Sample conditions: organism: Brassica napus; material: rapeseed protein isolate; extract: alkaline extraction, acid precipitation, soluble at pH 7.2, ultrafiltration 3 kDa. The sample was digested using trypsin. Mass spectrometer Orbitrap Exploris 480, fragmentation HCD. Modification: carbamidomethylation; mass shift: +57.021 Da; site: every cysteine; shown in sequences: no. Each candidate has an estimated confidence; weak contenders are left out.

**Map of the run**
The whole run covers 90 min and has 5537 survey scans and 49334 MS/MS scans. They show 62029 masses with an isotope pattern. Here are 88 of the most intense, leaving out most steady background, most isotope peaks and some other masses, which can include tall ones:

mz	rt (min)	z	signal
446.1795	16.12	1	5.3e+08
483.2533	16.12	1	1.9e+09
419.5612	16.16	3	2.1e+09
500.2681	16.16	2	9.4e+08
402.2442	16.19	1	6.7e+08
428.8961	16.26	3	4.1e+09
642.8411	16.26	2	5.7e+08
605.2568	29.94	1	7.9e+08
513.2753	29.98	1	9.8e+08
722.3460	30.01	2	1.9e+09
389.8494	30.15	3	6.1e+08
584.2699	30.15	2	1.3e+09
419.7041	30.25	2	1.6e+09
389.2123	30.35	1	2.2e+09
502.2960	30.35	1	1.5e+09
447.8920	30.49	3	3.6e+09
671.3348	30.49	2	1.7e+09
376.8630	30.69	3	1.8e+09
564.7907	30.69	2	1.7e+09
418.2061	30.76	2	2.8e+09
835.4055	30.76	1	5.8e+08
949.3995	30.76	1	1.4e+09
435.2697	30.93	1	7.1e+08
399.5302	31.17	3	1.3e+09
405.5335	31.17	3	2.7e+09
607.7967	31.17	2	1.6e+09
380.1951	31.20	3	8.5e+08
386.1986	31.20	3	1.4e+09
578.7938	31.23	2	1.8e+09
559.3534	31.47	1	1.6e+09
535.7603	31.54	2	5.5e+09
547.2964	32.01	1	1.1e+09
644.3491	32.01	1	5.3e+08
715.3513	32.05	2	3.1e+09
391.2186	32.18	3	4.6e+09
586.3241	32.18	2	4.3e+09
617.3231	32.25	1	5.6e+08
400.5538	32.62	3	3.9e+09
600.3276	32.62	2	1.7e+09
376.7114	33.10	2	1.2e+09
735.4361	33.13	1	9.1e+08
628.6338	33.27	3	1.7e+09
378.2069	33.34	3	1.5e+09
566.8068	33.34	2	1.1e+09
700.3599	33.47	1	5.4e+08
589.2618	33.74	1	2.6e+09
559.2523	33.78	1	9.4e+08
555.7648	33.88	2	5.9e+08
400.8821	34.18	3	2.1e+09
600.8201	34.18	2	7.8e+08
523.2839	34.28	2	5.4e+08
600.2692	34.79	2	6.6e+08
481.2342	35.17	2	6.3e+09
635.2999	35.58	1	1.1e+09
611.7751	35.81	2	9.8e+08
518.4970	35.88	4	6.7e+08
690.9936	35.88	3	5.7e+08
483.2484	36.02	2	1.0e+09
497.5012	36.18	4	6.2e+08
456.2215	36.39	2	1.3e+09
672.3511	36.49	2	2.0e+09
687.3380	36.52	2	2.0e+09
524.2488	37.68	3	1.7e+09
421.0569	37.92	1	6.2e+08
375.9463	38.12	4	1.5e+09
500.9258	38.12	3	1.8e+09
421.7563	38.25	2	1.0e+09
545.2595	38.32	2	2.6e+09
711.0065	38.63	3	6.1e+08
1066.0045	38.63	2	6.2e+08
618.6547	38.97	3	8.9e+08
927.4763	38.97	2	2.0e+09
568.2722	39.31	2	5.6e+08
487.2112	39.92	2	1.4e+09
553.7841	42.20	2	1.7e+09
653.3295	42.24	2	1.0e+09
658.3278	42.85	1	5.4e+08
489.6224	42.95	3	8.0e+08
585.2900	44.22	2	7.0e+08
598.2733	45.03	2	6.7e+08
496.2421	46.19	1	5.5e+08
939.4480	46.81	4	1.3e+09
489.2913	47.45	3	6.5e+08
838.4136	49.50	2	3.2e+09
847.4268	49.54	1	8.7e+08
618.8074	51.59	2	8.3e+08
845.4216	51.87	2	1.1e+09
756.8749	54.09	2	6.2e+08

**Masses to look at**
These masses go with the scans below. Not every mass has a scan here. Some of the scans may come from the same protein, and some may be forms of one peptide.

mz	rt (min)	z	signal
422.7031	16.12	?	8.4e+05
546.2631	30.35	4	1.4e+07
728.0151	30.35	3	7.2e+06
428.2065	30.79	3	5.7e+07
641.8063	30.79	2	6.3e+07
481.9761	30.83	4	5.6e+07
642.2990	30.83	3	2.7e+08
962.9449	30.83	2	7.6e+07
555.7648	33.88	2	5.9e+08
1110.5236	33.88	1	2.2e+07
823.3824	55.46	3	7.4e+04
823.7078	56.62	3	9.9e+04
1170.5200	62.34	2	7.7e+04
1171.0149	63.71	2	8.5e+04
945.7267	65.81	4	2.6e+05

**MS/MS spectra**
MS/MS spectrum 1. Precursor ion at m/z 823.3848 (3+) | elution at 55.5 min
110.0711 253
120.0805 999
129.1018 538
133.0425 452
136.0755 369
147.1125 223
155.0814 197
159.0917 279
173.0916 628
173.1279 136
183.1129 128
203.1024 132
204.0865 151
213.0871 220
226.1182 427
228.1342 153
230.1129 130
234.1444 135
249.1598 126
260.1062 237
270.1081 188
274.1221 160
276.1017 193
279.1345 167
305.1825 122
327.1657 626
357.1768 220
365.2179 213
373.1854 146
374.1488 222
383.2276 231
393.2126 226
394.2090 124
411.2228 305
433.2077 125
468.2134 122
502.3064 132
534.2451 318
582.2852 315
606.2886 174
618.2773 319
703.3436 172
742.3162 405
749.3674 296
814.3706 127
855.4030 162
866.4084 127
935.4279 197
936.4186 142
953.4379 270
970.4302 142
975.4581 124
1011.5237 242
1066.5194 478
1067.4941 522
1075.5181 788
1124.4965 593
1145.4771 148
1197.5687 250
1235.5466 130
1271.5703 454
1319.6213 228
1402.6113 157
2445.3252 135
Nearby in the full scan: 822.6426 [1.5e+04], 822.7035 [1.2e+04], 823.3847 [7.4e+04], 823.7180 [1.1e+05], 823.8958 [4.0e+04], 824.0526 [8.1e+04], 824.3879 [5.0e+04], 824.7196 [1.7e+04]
Ions assigned: 147.11 y1, 582.29 y5, 742.32 y6, 855.40 y7, 970.43 y8, 1067.49 y9, 534.25 y9++, 1124.50 y10, 1271.57 y11, 1402.61 y12, 606.29 b6, 703.34 b7, 866.41 b8, 953.44 b9, 1066.52 b10, 1197.57 b11, 129.10 y1-H2O, 173.09 y3-NH3++, 373.19 b4-NH3, 935.43 b9-H2O, 936.42 b9-NH3, 468.21 b9-H2O++, 155.08 int GP, 213.09 int PD, 270.11 int GPD, 274.12 int IC, 120.08 immonium F, 133.04 immonium C(cam), 136.08 immonium Y
Rank 1: KFGGDTPYSIMFGPDICGYNTK - 85%
Source protein: small monomeric GTPase (DARMORV10_C09P24090.1, A0A816IQH5)

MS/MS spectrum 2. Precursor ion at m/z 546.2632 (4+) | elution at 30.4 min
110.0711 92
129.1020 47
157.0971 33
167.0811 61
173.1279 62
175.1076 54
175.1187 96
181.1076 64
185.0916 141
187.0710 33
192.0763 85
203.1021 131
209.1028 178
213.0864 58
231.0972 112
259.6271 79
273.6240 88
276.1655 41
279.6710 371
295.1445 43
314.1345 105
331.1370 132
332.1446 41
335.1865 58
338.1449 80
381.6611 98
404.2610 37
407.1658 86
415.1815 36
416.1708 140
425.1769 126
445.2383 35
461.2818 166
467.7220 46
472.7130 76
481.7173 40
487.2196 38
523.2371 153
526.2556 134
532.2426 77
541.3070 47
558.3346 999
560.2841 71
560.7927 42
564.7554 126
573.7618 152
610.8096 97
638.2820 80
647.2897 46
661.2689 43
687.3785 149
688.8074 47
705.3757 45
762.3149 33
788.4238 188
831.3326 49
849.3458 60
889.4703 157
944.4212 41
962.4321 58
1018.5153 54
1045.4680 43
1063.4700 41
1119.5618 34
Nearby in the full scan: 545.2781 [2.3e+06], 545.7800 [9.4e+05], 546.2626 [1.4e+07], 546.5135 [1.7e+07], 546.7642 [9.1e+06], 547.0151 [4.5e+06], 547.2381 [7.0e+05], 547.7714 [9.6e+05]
Ions assigned: 175.12 y1, 276.17 y2, 404.26 y3, 461.28 y4, 558.33 y5, 279.67 y5++, 687.38 y6, 788.42 y7, 889.47 y8, 445.24 y8++, 1018.52 y9, 1119.56 y10, 560.28 y10++, 610.81 y11++, 209.10 b2, 338.14 b3, 273.62 b5++, 661.27 b6, 331.14 b6++, 762.31 b7, 381.66 b7++, 849.35 b8, 425.18 b8++, 962.43 b9, 481.72 b9++, 1063.47 b10, 532.24 b10++, 647.29 b12++, 541.31 y5-NH3, 335.19 y6-H2O++, 831.33 b8-H2O, 416.17 b8-H2O++, 944.42 b9-H2O, 472.71 b9-H2O++, 1045.47 b10-H2O, 523.24 b10-H2O++, 573.76 b11-H2O++, 638.28 b12-H2O++, 688.81 b13-H2O++, 181.11 a2, 175.11 int TT-CO, 185.09 int TT-H2O, 203.10 int TT, 213.09 int TE-H2O, 231.10 int TE, 314.13 int TTE-H2O, 332.14 int TTE, 110.07 immonium H
Rank 1: AHEAHDTSLTTETTEPGKTR - 99%
Source protein: Oleosin S2-2 (S2, C3S7F1)

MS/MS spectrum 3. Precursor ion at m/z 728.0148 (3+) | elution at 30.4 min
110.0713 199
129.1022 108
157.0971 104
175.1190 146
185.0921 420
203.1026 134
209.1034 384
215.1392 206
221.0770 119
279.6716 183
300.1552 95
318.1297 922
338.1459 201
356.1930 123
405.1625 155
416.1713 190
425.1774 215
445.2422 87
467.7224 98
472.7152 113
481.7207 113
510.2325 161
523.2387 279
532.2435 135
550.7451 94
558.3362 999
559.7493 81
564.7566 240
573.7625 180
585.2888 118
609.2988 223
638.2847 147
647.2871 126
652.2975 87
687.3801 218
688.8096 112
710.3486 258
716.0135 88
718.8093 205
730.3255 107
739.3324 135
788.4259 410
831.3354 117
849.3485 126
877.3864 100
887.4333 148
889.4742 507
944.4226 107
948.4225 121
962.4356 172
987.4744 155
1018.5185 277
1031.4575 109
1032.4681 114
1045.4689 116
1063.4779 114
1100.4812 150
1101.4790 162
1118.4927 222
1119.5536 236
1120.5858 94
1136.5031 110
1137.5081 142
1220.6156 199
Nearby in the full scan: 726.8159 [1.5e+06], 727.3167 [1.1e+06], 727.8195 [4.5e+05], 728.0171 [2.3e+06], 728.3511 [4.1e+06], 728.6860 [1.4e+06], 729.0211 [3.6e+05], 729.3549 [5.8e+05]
The same neutral mass as scan 2, at another charge and at about the same time. The peaks in common include scan 2's y1, y5, y5++, y6, y7, y8, y8++ and y9.
Ions assigned: 175.12 y1, 558.34 y5, 279.67 y5++, 687.38 y6, 788.43 y7, 889.47 y8, 445.24 y8++, 1018.52 y9, 1220.62 y11, 887.43 y16++, 987.47 y18++, 209.10 b2, 338.15 b3, 849.35 b8, 425.18 b8++, 962.44 b9, 481.72 b9++, 1063.48 b10, 532.24 b10++, 647.29 b12++, 831.34 b8-H2O, 416.17 b8-H2O++, 944.42 b9-H2O, 472.72 b9-H2O++, 1045.47 b10-H2O, 523.24 b10-H2O++, 573.76 b11-H2O++, 638.28 b12-H2O++, 688.81 b13-H2O++, 739.33 b14-H2O++, 185.09 int TT-H2O, 203.10 int TT, 215.14 int LT, 110.07 immonium H
Rank 1: AHEAHDTSLTTETTEPGKTR - 99%
Source protein: Oleosin S2-2 (S2, C3S7F1)

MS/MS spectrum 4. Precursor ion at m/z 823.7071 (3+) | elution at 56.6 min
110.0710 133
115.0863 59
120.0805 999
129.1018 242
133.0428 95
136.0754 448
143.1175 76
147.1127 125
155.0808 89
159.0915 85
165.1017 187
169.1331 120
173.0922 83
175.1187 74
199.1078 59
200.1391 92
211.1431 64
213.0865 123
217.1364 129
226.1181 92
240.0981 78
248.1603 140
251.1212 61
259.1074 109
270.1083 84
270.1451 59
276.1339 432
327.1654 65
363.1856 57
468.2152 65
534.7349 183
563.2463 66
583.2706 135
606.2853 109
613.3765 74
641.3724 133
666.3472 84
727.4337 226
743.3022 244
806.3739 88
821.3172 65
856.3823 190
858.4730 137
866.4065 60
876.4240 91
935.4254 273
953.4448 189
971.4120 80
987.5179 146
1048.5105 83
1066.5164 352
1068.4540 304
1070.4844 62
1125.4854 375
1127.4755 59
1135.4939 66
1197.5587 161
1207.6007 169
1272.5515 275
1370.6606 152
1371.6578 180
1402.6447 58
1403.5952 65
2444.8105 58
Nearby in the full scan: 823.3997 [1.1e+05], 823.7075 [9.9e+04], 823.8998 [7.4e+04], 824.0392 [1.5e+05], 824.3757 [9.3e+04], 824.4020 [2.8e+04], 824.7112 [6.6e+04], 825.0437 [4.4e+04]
Ions assigned: 147.11 y1, 248.16 y2, 363.19 y3, 583.27 y5, 743.30 y6, 856.38 y7, 971.41 y8, 1068.45 y9, 534.73 y9++, 1125.49 y10, 563.25 y10++, 1272.55 y11, 1403.60 y12, 606.29 b6, 866.41 b8, 1066.52 b10, 1197.56 b11, 129.10 y1-H2O, 173.09 y3-H2O++, 935.43 b9-H2O, 468.22 b9-H2O++, 1048.51 b10-H2O, 155.08 int GP, 199.11 int TP, 213.09 int PD, 270.11 int GPD, 120.08 immonium F, 133.04 immonium C(cam), 136.08 immonium Y
Rank 1: KFGGDTPYSIMFGPDICGYDTK - 99%
Source protein: small monomeric GTPase (DARMORV10_C09P24090.1, A0A816IQH5) (or a close relative)
Further peaks fit a co-eluting peptide: FQYGYEMPADILAK, charge 2, m/z 823.40; its peaks: 276.13 b2, 727.43 y7, 858.47 y8, 987.52 y9, 1207.60 y11, 1370.66 y12

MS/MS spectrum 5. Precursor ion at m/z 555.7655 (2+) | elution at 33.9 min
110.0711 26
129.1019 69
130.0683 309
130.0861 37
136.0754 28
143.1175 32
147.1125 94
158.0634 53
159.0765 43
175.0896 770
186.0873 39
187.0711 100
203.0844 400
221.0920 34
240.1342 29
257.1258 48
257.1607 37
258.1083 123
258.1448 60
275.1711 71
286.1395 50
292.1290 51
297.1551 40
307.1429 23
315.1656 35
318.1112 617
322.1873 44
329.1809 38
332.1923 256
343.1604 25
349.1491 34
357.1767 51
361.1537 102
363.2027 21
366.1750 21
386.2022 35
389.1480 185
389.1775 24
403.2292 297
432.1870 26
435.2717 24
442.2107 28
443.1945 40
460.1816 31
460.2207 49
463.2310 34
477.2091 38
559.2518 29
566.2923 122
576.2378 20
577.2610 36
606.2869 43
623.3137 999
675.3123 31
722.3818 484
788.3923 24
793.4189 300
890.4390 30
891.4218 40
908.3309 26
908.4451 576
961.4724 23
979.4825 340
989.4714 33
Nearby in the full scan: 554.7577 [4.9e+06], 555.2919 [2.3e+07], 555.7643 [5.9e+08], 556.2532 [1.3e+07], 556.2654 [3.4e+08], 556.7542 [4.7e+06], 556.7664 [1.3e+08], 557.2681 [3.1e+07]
Ions assigned: 147.11 y1, 275.17 y2, 332.19 y3, 403.23 y4, 566.29 y5, 623.31 y6, 722.38 y7, 793.42 y8, 908.45 y9, 979.48 y10, 203.08 b2, 318.11 b3, 389.15 b4, 129.10 y1-H2O, 130.09 y1-NH3, 257.16 y2-H2O, 258.14 y2-NH3, 315.17 y3-NH3, 386.20 y4-NH3, 606.29 y6-NH3, 890.44 y9-H2O, 891.42 y9-NH3, 961.47 y10-H2O, 175.09 a2, 361.15 a4, 159.08 int AD-CO, 186.09 int GQ, 187.07 int AD, 221.09 int GY, 257.13 int AGQ, 258.11 int ADA, 286.14 int DAV, 292.13 int GYA, 343.16 int DAVG, 349.15 int GYAG, 357.18 int ADAV, 136.08 immonium Y
Rank 1: MADAVGYAGQK - 99%
Source protein: Oleosin S2-2 (S2, C3S7F1)
Further peaks fit a co-eluting peptide: ALHIVGPDCK, charge 2, m/z 555.29; its peaks: 307.14 y2, 322.19 b3, 435.27 b4, 675.31 y6, 788.39 y7

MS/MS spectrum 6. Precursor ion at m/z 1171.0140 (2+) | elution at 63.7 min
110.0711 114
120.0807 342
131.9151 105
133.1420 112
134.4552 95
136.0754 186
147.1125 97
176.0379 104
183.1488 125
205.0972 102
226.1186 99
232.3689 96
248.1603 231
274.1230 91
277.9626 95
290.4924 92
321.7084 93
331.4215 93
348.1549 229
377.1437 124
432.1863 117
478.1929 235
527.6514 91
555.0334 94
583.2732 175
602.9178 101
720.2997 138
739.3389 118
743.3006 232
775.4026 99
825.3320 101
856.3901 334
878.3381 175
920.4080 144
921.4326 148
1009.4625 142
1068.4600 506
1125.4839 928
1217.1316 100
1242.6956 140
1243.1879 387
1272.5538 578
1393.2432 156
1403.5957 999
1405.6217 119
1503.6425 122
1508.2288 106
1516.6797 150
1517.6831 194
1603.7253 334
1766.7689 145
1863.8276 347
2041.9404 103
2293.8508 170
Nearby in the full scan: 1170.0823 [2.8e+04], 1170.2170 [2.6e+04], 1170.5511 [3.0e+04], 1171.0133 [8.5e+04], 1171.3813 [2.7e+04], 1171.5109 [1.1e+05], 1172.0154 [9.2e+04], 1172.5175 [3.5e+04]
Against scan 4, this peptide measures about 128.09 Da lighter. The peaks in common include scan 4's y2, y5, y6, y7, y9, y10, y11 and y12. Moved by the same mass: that scan's b6 to 478.19 (b5 here).
Ions assigned: 147.11 y1, 248.16 y2, 583.27 y5, 743.30 y6, 856.39 y7, 1068.46 y9, 1125.48 y10, 1272.55 y11, 1403.60 y12, 1516.68 y13, 1603.73 y14, 1766.77 y15, 1863.83 y16, 205.10 b2, 377.14 b4, 478.19 b5, 825.33 b8, 720.30 b7-H2O, 920.41 b9-H2O, 274.12 int IC, 348.15 int PYS, 120.08 immonium F, 136.08 immonium Y, 1517.68 y13 isotope
Rank 1: FGGDTPYSIMFGPDICGYDTK - 99%
Source protein: small monomeric GTPase (DARMORV10_C09P24090.1, A0A816IQH5) (or a close relative)

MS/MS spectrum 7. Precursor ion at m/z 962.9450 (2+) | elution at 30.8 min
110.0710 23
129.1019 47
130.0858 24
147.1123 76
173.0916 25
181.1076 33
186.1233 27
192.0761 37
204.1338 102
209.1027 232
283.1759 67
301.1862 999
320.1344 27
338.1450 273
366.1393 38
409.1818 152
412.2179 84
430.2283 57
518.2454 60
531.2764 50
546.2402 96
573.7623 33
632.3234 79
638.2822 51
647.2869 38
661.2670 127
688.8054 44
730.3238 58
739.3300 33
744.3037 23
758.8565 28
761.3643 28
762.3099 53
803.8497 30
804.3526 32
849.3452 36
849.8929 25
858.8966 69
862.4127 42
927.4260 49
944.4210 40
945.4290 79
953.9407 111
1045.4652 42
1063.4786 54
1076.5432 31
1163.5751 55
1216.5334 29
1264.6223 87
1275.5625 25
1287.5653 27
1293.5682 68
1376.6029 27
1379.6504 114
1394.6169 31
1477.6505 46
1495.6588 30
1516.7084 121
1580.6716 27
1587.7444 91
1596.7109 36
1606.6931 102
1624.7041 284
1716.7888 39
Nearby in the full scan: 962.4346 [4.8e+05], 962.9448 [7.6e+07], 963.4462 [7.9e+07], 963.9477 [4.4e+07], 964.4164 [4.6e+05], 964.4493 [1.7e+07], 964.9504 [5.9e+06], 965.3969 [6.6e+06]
Compared with scan 3, the neutral mass is about 257.15 Da lighter. The peaks in common include scan 3's b2, b3, b8, b10 and b12++. Moved by the same mass: that scan's y5 to 301.19 (y3 here), y6 to 430.23 (y4 here), y7 to 531.28 (y5 here), y8 to 632.32 (y6 here), y9 to 761.36 (y7 here).
Ions assigned: 147.11 y1, 204.13 y2, 301.19 y3, 430.23 y4, 531.28 y5, 632.32 y6, 761.36 y7, 862.41 y8, 1076.54 y10, 1163.58 y11, 1264.62 y12, 1379.65 y13, 1516.71 y14, 758.86 y14++, 1587.74 y15, 1716.79 y16, 858.90 y16++, 927.43 y17++, 209.10 b2, 338.15 b3, 409.18 b4, 546.24 b5, 661.27 b6, 762.31 b7, 849.35 b8, 1063.48 b10, 1293.57 b12, 647.29 b12++, 1394.62 b13, 1495.66 b14, 1624.70 b15, 129.10 y1-H2O, 130.09 y1-NH3, 186.12 y2-H2O, 283.18 y3-H2O, 412.22 y4-H2O, 849.89 y16-H2O++, 320.13 b3-H2O, 744.30 b7-H2O, 944.42 b9-H2O, 1045.47 b10-H2O, 573.76 b11-H2O++, 1275.56 b12-H2O, 638.28 b12-H2O++, 1376.60 b13-H2O, 688.81 b13-H2O++, 1477.65 b14-H2O, 739.33 b14-H2O++, 1606.69 b15-H2O, 803.85 b15-H2O++, 181.11 a2, 518.25 a5, 1596.71 a15, 953.94 precursor-H2O++, 110.07 immonium H, 804.35 b15-H2O++ isotope
Rank 1: AHEAHDTSLTTETTEPGK - 99%
Source protein: Oleosin S2-2 (S2, C3S7F1)

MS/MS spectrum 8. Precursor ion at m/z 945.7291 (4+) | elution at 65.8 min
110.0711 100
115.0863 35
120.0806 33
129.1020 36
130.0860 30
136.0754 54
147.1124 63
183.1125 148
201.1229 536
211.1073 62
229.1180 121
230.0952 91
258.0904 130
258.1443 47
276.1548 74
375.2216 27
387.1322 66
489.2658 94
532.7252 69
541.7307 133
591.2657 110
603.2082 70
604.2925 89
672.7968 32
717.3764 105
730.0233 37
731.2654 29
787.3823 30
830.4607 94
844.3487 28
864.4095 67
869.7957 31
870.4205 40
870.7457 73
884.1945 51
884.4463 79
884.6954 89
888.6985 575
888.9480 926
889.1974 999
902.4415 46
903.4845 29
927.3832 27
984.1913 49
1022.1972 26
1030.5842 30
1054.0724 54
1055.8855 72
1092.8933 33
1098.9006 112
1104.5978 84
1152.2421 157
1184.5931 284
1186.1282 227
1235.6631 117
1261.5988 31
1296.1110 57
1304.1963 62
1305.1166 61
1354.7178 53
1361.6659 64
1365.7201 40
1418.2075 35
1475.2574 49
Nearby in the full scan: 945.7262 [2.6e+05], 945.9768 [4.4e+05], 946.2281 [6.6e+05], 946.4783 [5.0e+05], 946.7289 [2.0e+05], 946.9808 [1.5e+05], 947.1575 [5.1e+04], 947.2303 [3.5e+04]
Ions assigned: 147.11 y1, 276.15 y2, 375.22 y3, 489.27 y4, 604.29 y5, 717.38 y6, 830.46 y7, 1030.58 y9, 1365.72 y12, 1054.07 y18++, 1104.60 y19++, 1186.13 y20++, 1235.66 y21++, 1304.20 y22++, 869.80 y22+++, 1354.72 y23++, 903.48 y23+++, 1022.20 y26+++, 1055.89 y27+++, 1098.90 y28+++, 1152.24 y29+++, 1184.59 y30+++, 888.70 y30++++, 229.12 b2, 129.10 y1-H2O, 130.09 y1-NH3, 258.14 y2-H2O, 211.11 b2-H2O, 201.12 a2, 387.13 int PCE, 603.21 int PCETD, 731.27 int PCETDQ, 110.07 immonium H, 120.08 immonium F, 136.08 immonium Y, 888.95 y30++++ isotope, 889.20 y30++++ 2nd isotope
Rank 1: EVPCETDQLTHVYTFILRPDATYSILIDNVEK - 99%
Source protein: small monomeric GTPase (DARMORV10_C09P24090.1, A0A816IQH5)

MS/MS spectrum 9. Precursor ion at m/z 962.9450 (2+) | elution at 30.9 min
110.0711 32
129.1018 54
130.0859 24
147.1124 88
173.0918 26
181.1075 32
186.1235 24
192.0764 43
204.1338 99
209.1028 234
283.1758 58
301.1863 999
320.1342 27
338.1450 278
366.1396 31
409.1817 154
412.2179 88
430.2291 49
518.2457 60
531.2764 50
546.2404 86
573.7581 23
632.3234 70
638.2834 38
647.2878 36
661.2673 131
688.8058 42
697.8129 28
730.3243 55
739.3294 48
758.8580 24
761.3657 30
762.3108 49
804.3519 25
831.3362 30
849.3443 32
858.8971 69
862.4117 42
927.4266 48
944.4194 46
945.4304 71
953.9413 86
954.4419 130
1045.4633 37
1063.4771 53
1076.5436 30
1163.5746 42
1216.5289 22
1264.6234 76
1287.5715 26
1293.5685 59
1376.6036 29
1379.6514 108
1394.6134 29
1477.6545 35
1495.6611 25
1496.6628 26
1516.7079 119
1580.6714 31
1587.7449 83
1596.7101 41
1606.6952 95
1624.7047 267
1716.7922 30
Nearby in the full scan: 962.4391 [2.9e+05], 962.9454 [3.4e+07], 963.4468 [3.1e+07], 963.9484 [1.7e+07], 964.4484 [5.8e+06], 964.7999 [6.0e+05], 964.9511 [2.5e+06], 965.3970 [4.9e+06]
The same precursor as scan 7 and at about the same time. The peaks in common include scan 7's y12, y13, y14, y14++, y15, y16, y16++ and y17++.
Ions assigned: 147.11 y1, 204.13 y2, 301.19 y3, 430.23 y4, 531.28 y5, 632.32 y6, 761.37 y7, 862.41 y8, 1076.54 y10, 1163.57 y11, 1264.62 y12, 1379.65 y13, 1516.71 y14, 758.86 y14++, 1587.74 y15, 1716.79 y16, 858.90 y16++, 927.43 y17++, 209.10 b2, 338.15 b3, 409.18 b4, 546.24 b5, 661.27 b6, 762.31 b7, 849.34 b8, 1063.48 b10, 1293.57 b12, 647.29 b12++, 1394.61 b13, 697.81 b13++, 1495.66 b14, 1624.70 b15, 129.10 y1-H2O, 130.09 y1-NH3, 186.12 y2-H2O, 283.18 y3-H2O, 412.22 y4-H2O, 320.13 b3-H2O, 831.34 b8-H2O, 944.42 b9-H2O, 1045.46 b10-H2O, 573.76 b11-H2O++, 638.28 b12-H2O++, 1376.60 b13-H2O, 688.81 b13-H2O++, 1477.65 b14-H2O, 739.33 b14-H2O++, 1606.70 b15-H2O, 181.11 a2, 518.25 a5, 1596.71 a15, 953.94 precursor-H2O++, 110.07 immonium H, 954.44 precursor-H2O++ isotope, 1496.66 b14 isotope
Rank 1: AHEAHDTSLTTETTEPGK - 99%
Source protein: Oleosin S2-2 (S2, C3S7F1)

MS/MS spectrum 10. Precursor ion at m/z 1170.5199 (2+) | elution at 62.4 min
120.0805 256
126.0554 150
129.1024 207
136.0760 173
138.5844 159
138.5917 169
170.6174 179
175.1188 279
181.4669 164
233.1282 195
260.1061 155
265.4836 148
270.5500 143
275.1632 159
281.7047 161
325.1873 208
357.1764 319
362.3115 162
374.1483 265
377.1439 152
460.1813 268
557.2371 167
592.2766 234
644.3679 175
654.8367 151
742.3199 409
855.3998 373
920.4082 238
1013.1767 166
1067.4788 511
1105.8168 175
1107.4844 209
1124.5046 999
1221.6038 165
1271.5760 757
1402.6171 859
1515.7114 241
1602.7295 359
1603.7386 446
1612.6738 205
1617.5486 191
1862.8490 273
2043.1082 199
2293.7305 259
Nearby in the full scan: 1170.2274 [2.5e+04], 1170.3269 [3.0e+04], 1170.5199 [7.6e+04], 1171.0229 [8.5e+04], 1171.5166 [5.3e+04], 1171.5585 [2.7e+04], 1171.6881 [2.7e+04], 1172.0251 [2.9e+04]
Relative to scan 1, this peptide measures about 128.11 Da lighter. The peaks in common include that scan's y6, y7, y9, y10, y11 and y12.
Ions assigned: 742.32 y6, 855.40 y7, 1067.48 y9, 1124.50 y10, 1271.58 y11, 1402.62 y12, 1515.71 y13, 1602.73 y14, 1862.85 y16, 377.14 b4, 129.10 y1-H2O, 1107.48 y10-NH3, 460.18 b5-H2O, 557.24 b6-H2O, 920.41 b9-H2O, 592.28 int PYSIM, 120.08 immonium F, 136.08 immonium Y, 1603.74 y14 isotope
Rank 1: FGGDTPYSIMFGPDICGYNTK - 99%
Source protein: small monomeric GTPase (DARMORV10_C09P24090.1, A0A816IQH5)

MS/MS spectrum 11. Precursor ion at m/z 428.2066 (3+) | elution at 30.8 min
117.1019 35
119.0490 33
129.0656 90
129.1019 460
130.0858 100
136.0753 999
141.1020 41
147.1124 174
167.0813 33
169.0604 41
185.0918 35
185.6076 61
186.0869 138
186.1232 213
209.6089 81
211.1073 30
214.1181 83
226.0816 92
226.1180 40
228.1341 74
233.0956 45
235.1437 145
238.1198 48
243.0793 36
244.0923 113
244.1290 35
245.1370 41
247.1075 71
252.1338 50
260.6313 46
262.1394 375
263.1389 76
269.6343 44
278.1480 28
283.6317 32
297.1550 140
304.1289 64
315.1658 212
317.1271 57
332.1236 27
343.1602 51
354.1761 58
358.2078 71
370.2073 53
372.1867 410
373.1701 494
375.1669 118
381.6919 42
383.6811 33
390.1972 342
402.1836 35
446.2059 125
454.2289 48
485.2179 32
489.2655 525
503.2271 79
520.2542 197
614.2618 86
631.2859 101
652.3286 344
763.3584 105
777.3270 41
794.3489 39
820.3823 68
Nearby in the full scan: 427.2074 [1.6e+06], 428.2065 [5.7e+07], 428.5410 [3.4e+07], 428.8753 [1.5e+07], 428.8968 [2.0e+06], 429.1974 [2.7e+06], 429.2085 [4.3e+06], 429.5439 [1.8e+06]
Ions assigned: 147.11 y1, 262.14 y2, 390.20 y3, 489.27 y4, 245.14 y4++, 652.33 y5, 186.12 b2, 315.17 b3, 446.21 b4, 503.23 b5, 631.29 b6, 794.35 b7, 129.10 y1-H2O, 130.09 y1-NH3, 244.13 y2-H2O, 372.19 y3-H2O, 373.17 y3-NH3, 763.36 y6-NH3, 381.69 y6-H2O++, 820.38 y7-NH3, 297.16 b3-H2O, 485.22 b5-H2O, 614.26 b6-NH3, 777.33 b7-NH3, 186.09 int GQ, 228.13 int VQ, 235.14 int YV-CO, 244.09 int QD, 263.14 int YV, 317.13 int MGQ, 343.16 int VQD, 136.08 immonium Y
Rank 1: GKEMGQYVQDK - 99%
Source protein: Oleosin S2-2 (S2, C3S7F1)

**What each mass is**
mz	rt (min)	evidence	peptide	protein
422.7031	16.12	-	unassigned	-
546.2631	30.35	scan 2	AHEAHDTSLTTETTEPGKTR	S2
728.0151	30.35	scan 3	AHEAHDTSLTTETTEPGKTR	S2
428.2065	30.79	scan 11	GKEMGQYVQDK	S2
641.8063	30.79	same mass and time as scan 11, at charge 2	GKEMGQYVQDK	S2
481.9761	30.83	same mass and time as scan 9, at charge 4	AHEAHDTSLTTETTEPGK	S2
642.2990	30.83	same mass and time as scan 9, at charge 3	AHEAHDTSLTTETTEPGK	S2
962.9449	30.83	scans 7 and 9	AHEAHDTSLTTETTEPGK	S2
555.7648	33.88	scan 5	MADAVGYAGQK	S2
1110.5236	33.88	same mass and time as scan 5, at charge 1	MADAVGYAGQK	S2
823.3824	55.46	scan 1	KFGGDTPYSIMFGPDICGYNTK	small monomeric GTPase (A0A816IQH5)
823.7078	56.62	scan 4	KFGGDTPYSIMFGPDICGYDTK	small monomeric GTPase (A0A816IQH5) (or a close relative)
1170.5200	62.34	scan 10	FGGDTPYSIMFGPDICGYNTK	small monomeric GTPase (A0A816IQH5)
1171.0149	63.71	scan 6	FGGDTPYSIMFGPDICGYDTK	small monomeric GTPase (A0A816IQH5) (or a close relative)
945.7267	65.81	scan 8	EVPCETDQLTHVYTFILRPDATYSILIDNVEK	small monomeric GTPase (A0A816IQH5)

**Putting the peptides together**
- Scans 1, 4, 6, 8 and 10: 5 peptides of small monomeric GTPase (DARMORV10_C09P24090.1, A0A816IQH5). These scans cover residues 124-145 and 163-194 of its 656 residues. 2 of the peptides could also come from a close relative.
- Scans 2, 3, 5, 7, 9 and 11: 4 peptides of Oleosin S2-2 (S2, C3S7F1). These scans cover residues 144-185 of its 188 residues.